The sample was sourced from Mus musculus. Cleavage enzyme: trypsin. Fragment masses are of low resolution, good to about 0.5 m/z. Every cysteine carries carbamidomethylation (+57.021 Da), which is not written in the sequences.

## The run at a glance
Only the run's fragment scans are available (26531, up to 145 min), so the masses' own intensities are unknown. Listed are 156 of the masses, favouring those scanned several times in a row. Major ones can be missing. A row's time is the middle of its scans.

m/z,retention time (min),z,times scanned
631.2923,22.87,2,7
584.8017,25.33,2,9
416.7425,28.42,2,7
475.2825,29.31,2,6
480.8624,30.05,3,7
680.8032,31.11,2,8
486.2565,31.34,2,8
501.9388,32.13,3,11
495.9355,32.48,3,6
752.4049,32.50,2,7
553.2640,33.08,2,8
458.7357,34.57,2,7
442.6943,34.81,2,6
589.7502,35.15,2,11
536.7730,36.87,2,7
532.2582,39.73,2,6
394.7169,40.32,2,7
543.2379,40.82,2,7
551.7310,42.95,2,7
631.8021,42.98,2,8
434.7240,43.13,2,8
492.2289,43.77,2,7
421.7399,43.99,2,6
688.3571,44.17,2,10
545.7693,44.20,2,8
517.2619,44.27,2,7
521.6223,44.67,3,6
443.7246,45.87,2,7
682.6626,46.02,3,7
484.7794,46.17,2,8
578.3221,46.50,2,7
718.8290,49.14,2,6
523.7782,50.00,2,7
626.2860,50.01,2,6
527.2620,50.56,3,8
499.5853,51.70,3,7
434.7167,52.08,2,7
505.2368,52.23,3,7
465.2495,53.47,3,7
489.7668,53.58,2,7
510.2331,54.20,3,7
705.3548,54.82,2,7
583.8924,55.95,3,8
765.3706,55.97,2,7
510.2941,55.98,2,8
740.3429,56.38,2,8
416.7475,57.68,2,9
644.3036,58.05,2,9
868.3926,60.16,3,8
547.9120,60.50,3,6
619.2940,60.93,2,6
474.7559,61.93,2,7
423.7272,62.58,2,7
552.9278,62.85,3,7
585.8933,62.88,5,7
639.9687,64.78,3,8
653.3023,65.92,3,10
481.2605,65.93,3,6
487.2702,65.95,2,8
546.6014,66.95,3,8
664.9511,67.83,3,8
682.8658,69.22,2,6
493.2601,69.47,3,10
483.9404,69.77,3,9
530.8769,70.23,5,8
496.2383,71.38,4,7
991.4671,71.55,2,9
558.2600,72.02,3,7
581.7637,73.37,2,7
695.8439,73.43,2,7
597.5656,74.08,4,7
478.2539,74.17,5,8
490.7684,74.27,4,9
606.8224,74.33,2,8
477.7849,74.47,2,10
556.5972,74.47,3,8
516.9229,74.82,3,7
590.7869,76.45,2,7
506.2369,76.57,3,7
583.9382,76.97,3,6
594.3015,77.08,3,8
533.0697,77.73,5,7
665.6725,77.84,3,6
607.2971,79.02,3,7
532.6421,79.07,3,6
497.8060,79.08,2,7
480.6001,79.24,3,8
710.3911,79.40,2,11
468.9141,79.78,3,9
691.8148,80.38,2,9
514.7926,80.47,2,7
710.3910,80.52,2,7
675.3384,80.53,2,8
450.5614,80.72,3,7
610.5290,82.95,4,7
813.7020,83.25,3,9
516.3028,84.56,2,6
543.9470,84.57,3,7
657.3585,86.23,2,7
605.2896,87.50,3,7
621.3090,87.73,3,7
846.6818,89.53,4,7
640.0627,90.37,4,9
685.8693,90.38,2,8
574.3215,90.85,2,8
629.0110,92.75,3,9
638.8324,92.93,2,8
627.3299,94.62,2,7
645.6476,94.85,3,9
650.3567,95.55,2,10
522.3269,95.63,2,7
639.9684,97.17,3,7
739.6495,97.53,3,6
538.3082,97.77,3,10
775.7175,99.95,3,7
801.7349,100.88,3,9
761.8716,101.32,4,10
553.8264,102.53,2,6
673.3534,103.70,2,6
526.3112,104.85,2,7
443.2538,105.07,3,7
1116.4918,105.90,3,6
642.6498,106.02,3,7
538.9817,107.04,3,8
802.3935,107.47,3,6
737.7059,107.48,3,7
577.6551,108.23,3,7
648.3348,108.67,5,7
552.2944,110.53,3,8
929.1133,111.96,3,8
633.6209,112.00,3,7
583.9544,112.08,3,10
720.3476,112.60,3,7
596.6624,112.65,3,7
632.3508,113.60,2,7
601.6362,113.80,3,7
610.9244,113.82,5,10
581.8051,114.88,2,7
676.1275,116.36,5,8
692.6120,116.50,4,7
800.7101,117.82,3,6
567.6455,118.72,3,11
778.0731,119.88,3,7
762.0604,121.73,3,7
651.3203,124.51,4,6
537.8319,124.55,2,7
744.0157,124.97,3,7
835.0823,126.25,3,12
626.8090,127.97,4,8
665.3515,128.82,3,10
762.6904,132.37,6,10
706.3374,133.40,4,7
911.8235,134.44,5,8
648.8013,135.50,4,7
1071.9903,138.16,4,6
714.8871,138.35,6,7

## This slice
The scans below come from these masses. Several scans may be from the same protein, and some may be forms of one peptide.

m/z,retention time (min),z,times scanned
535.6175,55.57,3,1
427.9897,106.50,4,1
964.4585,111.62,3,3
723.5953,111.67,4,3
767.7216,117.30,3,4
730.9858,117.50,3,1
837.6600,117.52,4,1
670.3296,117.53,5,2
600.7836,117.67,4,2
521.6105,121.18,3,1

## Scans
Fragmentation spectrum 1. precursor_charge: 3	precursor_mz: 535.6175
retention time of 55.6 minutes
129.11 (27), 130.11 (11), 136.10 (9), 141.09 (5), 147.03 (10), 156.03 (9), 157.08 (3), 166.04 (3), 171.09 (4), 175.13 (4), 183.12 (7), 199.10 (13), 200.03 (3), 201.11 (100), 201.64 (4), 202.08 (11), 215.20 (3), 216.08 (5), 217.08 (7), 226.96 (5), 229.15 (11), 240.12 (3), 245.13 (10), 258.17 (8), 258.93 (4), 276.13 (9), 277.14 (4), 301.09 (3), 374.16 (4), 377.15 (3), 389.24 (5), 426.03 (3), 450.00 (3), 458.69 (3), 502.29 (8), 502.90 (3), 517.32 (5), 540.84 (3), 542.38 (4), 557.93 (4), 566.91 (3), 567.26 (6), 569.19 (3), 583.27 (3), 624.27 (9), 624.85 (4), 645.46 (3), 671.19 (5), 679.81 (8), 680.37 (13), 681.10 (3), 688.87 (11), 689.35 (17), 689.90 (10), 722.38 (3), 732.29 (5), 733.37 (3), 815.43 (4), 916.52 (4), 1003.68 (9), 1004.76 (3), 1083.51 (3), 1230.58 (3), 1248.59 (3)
Suggested sequence: DIEDESTGLKKIEK
Conf.: confident
Explained peaks:
201.11: a2+
129.11: y1-H2O+
689.35: b6+
229.15: b2+
688.87: y12++
147.03: y1+
624.27: y11++
1003.68: y9+
276.13: y2+
502.29: y9++
258.17: y2-H2O+
671.19: b6-H2O+
517.32: y4+
389.24: y3+
916.52: y8+
815.43: y7+
645.46: y5+
1004.76: y9+ isotope
458.69: y8++
566.91: y10++

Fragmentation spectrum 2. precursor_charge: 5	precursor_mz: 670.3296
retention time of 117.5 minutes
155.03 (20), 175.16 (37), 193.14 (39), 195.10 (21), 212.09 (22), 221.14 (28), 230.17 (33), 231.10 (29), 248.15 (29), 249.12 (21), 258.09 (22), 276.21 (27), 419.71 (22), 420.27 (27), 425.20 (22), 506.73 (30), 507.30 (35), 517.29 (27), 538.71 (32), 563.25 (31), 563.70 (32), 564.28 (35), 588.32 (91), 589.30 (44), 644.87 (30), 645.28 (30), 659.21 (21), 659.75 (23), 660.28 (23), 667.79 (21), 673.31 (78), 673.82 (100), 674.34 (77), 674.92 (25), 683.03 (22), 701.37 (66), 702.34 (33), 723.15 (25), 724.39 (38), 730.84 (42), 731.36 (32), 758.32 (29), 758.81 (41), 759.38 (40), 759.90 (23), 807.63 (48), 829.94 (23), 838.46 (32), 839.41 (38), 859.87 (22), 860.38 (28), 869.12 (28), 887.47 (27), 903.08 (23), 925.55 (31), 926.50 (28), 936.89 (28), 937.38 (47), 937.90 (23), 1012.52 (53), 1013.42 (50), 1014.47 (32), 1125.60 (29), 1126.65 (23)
Suggested sequence: QFFKNWRDPDQTDGPGLGYLSSHIANVER
Conf.: confident
Explained peaks:
588.32: y5+
673.31: y12++
701.37: y6+
1012.52: y9+
589.30: y5+ isotope
758.81: y14++
175.16: y1+
702.34: y6+ isotope
838.46: y7+
925.55: y8+
644.87: y11++
1125.60: y10+
248.15: a2+
936.89: b16-NH3++ or b16-H2O++
276.21: b2+ or b4++
517.29: y4+
1126.65: y10+ isotope
419.71: y7++
258.09: b2-H2O+
212.09: b3++
859.87: b14-NH3++ or b14-H2O++
667.79: b10++

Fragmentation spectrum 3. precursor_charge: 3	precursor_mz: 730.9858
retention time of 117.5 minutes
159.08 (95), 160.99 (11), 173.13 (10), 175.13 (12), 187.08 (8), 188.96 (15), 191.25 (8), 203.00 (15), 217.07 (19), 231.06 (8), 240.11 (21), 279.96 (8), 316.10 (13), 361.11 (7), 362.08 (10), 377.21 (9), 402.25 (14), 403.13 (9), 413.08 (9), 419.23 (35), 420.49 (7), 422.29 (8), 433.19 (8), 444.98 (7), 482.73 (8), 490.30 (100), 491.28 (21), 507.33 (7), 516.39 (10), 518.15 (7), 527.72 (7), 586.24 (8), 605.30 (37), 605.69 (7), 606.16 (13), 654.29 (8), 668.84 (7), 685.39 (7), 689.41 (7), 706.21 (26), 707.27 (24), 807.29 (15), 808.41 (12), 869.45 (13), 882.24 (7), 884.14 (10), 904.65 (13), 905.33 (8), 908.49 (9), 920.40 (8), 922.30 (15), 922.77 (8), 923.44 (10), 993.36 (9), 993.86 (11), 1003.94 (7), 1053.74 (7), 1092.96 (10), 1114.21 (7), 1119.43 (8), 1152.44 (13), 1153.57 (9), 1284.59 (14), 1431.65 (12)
Suggested sequence: GMWEEKFMTEDTTDAPFR
Conf.: confident
Explained peaks:
490.30: y4+
159.08: imm(W)
605.30: y5+
419.23: y3+
706.21: y6+
491.28: y4+ isotope
922.30: y8+
188.96: b2+
807.29: y7+
1152.44: y10+
175.13: y1+
160.99: a2+
1153.57: y10+ isotope
905.33: y8-NH3+
689.41: y6-NH3+

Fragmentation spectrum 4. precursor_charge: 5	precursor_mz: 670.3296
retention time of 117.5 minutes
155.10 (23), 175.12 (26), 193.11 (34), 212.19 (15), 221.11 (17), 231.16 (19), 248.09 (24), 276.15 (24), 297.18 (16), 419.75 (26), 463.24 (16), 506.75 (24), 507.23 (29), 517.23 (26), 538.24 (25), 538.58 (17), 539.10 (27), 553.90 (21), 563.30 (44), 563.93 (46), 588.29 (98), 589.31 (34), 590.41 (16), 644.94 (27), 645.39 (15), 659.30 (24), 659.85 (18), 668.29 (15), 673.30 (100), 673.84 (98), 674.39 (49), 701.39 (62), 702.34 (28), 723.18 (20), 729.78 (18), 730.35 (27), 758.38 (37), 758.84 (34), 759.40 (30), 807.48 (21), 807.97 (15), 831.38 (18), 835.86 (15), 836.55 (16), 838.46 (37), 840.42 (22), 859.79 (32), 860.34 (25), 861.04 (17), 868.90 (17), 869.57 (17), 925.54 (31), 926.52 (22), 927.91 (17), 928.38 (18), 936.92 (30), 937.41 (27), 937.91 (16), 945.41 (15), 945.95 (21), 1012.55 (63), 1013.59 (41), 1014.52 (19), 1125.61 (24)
Same precursor as scan 2 and at about the same time. Shared peaks include scan 2's y7+, y7++, y8+, y9+, y10+, y11++, y12++ and y14++.
Suggested sequence: QFFKNWRDPDQTDGPGLGYLSSHIANVER
Conf.: confident
Explained peaks:
673.30: y12++
588.29: y5+
1012.55: y9+
701.39: y6+
563.30: y10++
1013.59: y9+ isotope
758.38: y14++
838.46: y7+
589.31: y5+ isotope
925.54: y8+
702.34: y6+ isotope
644.94: y11++
175.12: y1+
419.75: y7++
517.23: y4+
248.09: a2+
276.15: b2+
1125.61: y10+
506.75: y9++
926.52: y8+ isotope
538.58: y15+++
463.24: y8++
668.29: b10++ or b17+++
945.41: b16++

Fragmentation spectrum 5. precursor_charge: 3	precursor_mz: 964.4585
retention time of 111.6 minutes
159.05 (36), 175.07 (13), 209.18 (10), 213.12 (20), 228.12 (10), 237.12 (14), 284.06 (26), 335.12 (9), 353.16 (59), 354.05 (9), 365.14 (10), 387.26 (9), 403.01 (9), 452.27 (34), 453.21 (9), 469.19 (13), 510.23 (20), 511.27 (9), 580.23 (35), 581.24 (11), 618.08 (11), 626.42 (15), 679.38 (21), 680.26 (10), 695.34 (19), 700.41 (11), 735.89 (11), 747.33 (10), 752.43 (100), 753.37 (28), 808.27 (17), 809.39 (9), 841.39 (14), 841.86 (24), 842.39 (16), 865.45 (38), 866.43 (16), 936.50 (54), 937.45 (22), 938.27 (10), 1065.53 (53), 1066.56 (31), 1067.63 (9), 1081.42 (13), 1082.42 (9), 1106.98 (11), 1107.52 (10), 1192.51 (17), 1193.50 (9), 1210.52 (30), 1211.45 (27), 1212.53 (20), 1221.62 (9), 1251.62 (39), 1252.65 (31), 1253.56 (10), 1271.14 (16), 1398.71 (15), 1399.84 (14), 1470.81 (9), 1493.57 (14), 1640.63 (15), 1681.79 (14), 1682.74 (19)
Suggested sequence: SQHVQVEEGSEPDAFWEALGGKTAYR
Conf.: confident
Explained peaks:
752.43: y7+
353.16: b3+
936.50: y9+
1065.53: y10+
1251.62: y11+
865.45: y8+
159.05: imm(W)
580.23: b5+
452.27: b4+
1252.65: y11+ isotope
1066.56: y10+ isotope
1210.52: b11+
753.37: y7+ isotope
1211.45: b11+ isotope
841.86: y15++
679.38: b6+
510.23: y4+
695.34: y6+
808.27: b7+ or y22-H2O+++
1192.51: b11-H2O+
866.43: y8+ isotope
1640.63: b15+
1398.71: y12+
626.42: y11++
1399.84: y12+ isotope
1493.57: b14+
1681.79: y15+
175.07: y1+
1081.42: b10+
469.19: b8++ or y9++
1106.98: y20++
581.24: b5+ isotope
747.33: b14++
680.26: b6+ isotope
453.21: b4+ isotope
335.12: b3-H2O+
354.05: b3+ isotope
1082.42: b10+ isotope
511.27: y4+ isotope

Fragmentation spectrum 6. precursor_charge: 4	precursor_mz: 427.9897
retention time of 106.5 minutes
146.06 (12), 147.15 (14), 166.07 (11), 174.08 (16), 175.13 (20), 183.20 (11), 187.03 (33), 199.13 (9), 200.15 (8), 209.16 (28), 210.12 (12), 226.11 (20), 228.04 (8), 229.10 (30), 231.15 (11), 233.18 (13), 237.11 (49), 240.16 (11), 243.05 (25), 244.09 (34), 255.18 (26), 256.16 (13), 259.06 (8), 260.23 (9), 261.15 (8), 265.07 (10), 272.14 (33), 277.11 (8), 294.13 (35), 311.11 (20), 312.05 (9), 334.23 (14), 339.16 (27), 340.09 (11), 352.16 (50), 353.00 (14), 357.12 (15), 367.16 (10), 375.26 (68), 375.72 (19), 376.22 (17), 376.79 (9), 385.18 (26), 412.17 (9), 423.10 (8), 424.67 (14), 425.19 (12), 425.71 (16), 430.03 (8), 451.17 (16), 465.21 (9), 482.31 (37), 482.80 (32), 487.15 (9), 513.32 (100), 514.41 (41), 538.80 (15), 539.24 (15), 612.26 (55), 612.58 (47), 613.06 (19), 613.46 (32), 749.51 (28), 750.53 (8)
Suggested sequence: ENLEFIDVHVKLPR
Conf.: confident
Explained peaks:
513.32: y4+
375.26: y6++
612.58: y10++
514.41: y4+ isotope
482.31: y8++
244.09: b2+
272.14: y2+
749.51: y6+
339.16: b3-H2O+
385.18: y3+
226.11: b2-H2O+
175.13: y1+
538.80: y9++
357.12: b3+
424.67: y7++
750.53: y6+ isotope

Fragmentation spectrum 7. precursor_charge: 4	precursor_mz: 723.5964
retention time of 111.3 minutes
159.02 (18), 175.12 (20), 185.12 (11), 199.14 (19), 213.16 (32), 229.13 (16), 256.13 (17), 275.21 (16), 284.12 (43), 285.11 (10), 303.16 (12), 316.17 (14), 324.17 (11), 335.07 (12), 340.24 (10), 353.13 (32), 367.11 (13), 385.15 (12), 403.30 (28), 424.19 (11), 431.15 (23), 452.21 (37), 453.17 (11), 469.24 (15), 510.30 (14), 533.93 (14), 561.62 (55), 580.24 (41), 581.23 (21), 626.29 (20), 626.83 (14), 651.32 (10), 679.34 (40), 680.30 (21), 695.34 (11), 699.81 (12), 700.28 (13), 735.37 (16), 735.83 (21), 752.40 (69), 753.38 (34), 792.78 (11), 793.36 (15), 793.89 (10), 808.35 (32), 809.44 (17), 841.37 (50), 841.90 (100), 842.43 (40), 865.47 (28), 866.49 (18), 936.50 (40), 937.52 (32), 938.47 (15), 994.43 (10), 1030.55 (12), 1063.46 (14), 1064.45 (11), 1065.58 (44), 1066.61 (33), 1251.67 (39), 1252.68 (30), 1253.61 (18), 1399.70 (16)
The same neutral mass as scan 5, in a different charge state and at about the same time. The peaks in common include that scan's y6+, y7+, y8+, y9+, y10+, y11+, y11++ and y15++.
Suggested sequence: SQHVQVEEGSEPDAFWEALGGKTAYR
Conf.: confident
Explained peaks:
841.90: y15++
752.40: y7+
561.62: y15+++
1065.58: y10+
580.24: b5+
679.34: b6+
936.50: y9+
1251.67: y11+
452.21: b4+
753.38: y7+ isotope
1066.61: y10+ isotope
808.35: b7+
353.13: b3+
1252.68: y11+ isotope
865.47: y8+
680.30: b6+ isotope
735.83: y13++
581.23: b5+ isotope
175.12: y1+
626.29: y11++
199.14: b2-NH3+
866.49: y8+ isotope
159.02: imm(W)
809.44: b7+ isotope
469.24: b8++ or y9++
793.36: y14++
510.30: y4+
1063.46: b10-H2O+
335.07: b3-H2O+
699.81: y12++
424.19: a4+
453.17: b4+ isotope
695.34: y6+
994.43: b9+
340.24: b6++
651.32: a6+

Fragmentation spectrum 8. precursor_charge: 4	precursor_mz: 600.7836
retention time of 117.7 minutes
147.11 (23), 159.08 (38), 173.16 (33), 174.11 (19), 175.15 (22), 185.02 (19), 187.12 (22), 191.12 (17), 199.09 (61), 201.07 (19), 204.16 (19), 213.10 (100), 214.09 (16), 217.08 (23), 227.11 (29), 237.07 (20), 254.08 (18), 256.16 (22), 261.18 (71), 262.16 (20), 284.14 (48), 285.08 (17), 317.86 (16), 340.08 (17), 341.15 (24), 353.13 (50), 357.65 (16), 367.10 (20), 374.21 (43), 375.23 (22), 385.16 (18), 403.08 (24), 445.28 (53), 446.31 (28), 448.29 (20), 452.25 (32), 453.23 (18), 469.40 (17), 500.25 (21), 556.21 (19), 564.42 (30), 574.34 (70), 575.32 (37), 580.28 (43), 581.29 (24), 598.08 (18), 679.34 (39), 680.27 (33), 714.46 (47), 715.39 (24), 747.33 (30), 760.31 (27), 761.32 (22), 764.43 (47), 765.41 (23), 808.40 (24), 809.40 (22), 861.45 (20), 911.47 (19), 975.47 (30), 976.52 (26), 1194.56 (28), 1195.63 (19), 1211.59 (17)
Compared with scan 5, the neutral mass is about 491.25 Da lighter. The peaks in common include that scan's b3+, b4+, b5+, b6+ and b14++. Moved by the same mass: that scan's y6+ to 204.16 (y2+ here), y7+ to 261.18 (y3+ here), y8+ to 374.21 (y4+ here), y9+ to 445.28 (y5+ here), y10+ to 574.34 (y6+ here).
Suggested sequence: SQHVQVEEGSEPDAFWEALGGK
Conf.: confident
Explained peaks:
261.18: y3+
574.34: y6+
199.09: b2-NH3+
445.28: y5+
353.13: b3+
580.28: b5+
374.21: y4+
679.34: b6+
159.08: imm(W)
452.25: b4+
747.33: b14++
760.31: y7+
808.40: b7+
147.11: y1+
187.12: y2-NH3+
861.45: y16++
204.16: y2+
469.40: b8++
340.08: b6++

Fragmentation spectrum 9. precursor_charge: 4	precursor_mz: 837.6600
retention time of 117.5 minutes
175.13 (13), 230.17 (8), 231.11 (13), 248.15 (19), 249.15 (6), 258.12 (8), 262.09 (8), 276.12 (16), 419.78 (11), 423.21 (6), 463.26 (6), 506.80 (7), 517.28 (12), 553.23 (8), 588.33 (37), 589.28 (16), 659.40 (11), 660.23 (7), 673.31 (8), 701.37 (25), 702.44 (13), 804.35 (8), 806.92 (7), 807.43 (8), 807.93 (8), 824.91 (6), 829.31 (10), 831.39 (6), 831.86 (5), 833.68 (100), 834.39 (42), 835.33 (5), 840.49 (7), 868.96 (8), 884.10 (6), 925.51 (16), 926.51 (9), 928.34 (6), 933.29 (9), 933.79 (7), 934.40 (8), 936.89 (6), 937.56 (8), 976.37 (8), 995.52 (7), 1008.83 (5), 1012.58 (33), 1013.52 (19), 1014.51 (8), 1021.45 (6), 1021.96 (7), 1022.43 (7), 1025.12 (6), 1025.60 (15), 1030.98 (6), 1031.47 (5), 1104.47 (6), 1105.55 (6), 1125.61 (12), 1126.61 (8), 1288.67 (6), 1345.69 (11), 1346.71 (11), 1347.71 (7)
The same neutral mass as scan 2, in a different charge state and at about the same time. Shared peaks include scan 2's y4+, y5+, y6+, y7++, y8+, y9+, y10+ and y12++.
Suggested sequence: QFFKNWRDPDQTDGPGLGYLSSHIANVER
Conf.: confident
Explained peaks:
834.39: b6-NH3+
588.33: y5+
1012.58: y9+
701.37: y6+
1013.52: y9+ isotope
248.15: a2+
925.51: y8+
276.12: b2+
589.28: y5+ isotope
702.44: y6+ isotope
175.13: y1+
517.28: y4+
1125.61: y10+
419.78: y7++
1345.69: y12+
1346.71: y12+ isotope
926.51: y8+ isotope
933.29: y25+++
258.12: b2-H2O+
673.31: y12++
1126.61: y10+ isotope
806.92: y15++
995.52: y9-NH3+
506.80: y9++
423.21: b3+
1288.67: y11+
1021.45: b18-H2O++
884.10: y17-H2O++
463.26: y8++
1030.98: b18++
835.33: b6-NH3+ isotope

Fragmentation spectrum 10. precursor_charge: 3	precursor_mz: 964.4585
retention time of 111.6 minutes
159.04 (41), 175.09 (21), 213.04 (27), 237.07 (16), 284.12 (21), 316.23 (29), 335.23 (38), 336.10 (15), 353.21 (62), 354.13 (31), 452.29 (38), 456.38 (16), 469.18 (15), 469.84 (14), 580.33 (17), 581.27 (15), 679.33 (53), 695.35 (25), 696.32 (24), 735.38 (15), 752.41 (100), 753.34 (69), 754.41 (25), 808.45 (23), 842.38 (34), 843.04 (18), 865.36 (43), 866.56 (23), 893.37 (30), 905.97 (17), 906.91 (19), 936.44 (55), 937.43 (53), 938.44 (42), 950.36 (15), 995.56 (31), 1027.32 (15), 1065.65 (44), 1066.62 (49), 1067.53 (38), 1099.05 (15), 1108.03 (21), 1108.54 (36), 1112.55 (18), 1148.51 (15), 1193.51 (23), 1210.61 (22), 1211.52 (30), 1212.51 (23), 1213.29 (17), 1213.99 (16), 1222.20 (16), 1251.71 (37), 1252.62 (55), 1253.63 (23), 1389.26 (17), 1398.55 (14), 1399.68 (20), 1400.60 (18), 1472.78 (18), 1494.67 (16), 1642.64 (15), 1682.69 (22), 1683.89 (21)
Same precursor as scan 5 and at about the same time. Recurring here: that scan's y1+, y6+, y7+, y8+, y9+, y10+, y11+ and y12+.
Suggested sequence: SQHVQVEEGSEPDAFWEALGGKTAYR
Conf.: confident
Explained peaks:
752.41: y7+
353.21: b3+
936.44: y9+
679.33: b6+
1065.65: y10+
865.36: y8+
159.04: imm(W)
335.23: b3-H2O+
452.29: b4+
1251.71: y11+
695.35: y6+
808.45: b7+
1193.51: b11-NH3+
866.56: y8+ isotope
1210.61: b11+
175.09: y1+
580.33: b5+
905.97: y16++
469.18: b8++ or y9++
1099.05: b20++
735.38: y13++ or y7-NH3+
1398.55: y12+

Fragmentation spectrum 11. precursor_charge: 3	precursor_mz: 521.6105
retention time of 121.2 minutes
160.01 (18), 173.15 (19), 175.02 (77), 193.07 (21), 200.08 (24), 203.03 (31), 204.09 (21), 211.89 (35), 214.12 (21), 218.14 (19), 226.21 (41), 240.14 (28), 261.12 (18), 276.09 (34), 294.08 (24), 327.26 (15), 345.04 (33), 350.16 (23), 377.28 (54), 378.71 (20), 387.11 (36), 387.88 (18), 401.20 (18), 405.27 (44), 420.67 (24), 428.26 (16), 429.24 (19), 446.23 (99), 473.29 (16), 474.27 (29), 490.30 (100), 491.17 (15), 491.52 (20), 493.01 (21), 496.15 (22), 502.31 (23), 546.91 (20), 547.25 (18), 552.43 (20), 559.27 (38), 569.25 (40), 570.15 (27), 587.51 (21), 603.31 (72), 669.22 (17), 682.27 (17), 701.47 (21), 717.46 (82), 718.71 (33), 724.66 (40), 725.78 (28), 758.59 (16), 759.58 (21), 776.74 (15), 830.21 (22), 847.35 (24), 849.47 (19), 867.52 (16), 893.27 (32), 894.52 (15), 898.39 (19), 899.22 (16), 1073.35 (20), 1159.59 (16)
Suggested sequence: EQM[Oxidation]ISLQNLLTTR
Conf.: confident
Explained peaks:
490.30: y4+
717.46: y6+ or y12++
175.02: y1+
603.31: y5+
377.28: y3+
405.27: b3+
387.11: b3-H2O+
276.09: y2+
240.14: b2-H2O+
473.29: y4-NH3+
491.17: y4+ isotope

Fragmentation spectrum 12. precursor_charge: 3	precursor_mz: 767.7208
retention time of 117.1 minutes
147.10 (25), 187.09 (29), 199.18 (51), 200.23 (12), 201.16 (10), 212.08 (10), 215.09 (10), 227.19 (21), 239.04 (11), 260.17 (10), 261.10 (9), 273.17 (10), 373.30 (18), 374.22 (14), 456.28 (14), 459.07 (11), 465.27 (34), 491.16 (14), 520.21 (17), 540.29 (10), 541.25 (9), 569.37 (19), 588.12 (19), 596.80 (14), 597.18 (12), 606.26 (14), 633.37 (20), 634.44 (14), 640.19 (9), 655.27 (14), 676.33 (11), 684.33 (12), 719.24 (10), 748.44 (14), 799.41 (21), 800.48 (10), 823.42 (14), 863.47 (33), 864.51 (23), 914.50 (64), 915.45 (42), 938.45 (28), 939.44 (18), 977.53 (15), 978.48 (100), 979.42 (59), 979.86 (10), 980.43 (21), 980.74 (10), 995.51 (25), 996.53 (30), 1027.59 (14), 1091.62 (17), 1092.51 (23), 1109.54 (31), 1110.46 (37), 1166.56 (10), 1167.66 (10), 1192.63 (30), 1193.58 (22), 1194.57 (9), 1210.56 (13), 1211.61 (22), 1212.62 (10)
Suggested sequence: no peptide assigned

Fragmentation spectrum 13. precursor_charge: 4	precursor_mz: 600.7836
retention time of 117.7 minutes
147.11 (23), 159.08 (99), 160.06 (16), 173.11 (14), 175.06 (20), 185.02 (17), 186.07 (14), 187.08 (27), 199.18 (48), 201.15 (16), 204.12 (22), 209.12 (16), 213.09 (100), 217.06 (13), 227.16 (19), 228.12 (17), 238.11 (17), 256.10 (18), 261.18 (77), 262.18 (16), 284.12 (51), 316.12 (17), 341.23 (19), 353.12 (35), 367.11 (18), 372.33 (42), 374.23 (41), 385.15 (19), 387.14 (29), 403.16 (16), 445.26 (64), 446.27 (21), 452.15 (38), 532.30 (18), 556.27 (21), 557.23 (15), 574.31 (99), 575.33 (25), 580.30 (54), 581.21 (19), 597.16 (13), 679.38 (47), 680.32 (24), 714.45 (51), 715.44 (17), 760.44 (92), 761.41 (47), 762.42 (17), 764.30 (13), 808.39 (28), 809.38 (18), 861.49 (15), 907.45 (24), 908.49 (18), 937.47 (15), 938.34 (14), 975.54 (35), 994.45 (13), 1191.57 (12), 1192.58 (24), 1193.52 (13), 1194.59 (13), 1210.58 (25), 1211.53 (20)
The same precursor as scan 8 and at about the same time. Shared peaks include scan 8's y1+, y2+, y3+, y4+, y5+, y6+, y7+ and y16++.
Suggested sequence: SQHVQVEEGSEPDAFWEALGGK
Conf.: confident
Explained peaks:
574.31: y6+
159.08: imm(W)
760.44: y7+
261.18: y3+
445.26: y5+
580.30: b5+
761.41: y7+ isotope
679.38: b6+
374.23: y4+
452.15: b4+
353.12: b3+
808.39: b7+
187.08: y2-NH3+
1210.58: b11+
575.33: y6+ isotope
680.32: b6+ isotope
907.45: y8+
147.11: y1+
204.12: y2+
556.27: y6-H2O+
446.27: y5+ isotope
1211.53: b11+ isotope
581.21: b5+ isotope
809.38: b7+ isotope
908.49: y8+ isotope
861.49: y16++
937.47: b8+
994.45: b9+

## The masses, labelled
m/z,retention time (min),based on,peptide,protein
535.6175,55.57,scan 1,DIEDESTGLKKIEK,Serpinb1a
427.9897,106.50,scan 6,ENLEFIDVHVKLPR,Serpinb1a
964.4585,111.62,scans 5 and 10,SQHVQVEEGSEPDAFWEALGGKTAYR,Gsn
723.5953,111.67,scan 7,SQHVQVEEGSEPDAFWEALGGKTAYR,Gsn
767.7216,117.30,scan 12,unknown,-
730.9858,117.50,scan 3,GMWEEKFMTEDTTDAPFR,Serpinb1a
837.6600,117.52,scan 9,QFFKNWRDPDQTDGPGLGYLSSHIANVER,Gsn
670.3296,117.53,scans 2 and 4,QFFKNWRDPDQTDGPGLGYLSSHIANVER,Gsn
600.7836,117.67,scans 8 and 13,SQHVQVEEGSEPDAFWEALGGK,Gsn
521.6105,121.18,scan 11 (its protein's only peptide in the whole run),EQM[Oxidation]ISLQNLLTTR,Utp14a (rests on one peptide)

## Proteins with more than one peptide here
- Scans 1, 3 and 6: 3 peptides of Leukocyte elastase inhibitor A (Serpinb1a, Q9D154). These scans cover residues 169-186, 235-248 and 262-275 of its 379 residues.
- Scans 2, 4, 5, 7, 8, 9, 10 and 13: 3 peptides of Gelsolin (Gsn, P13020). These scans cover residues 389-417 and 625-650 of its 780 residues.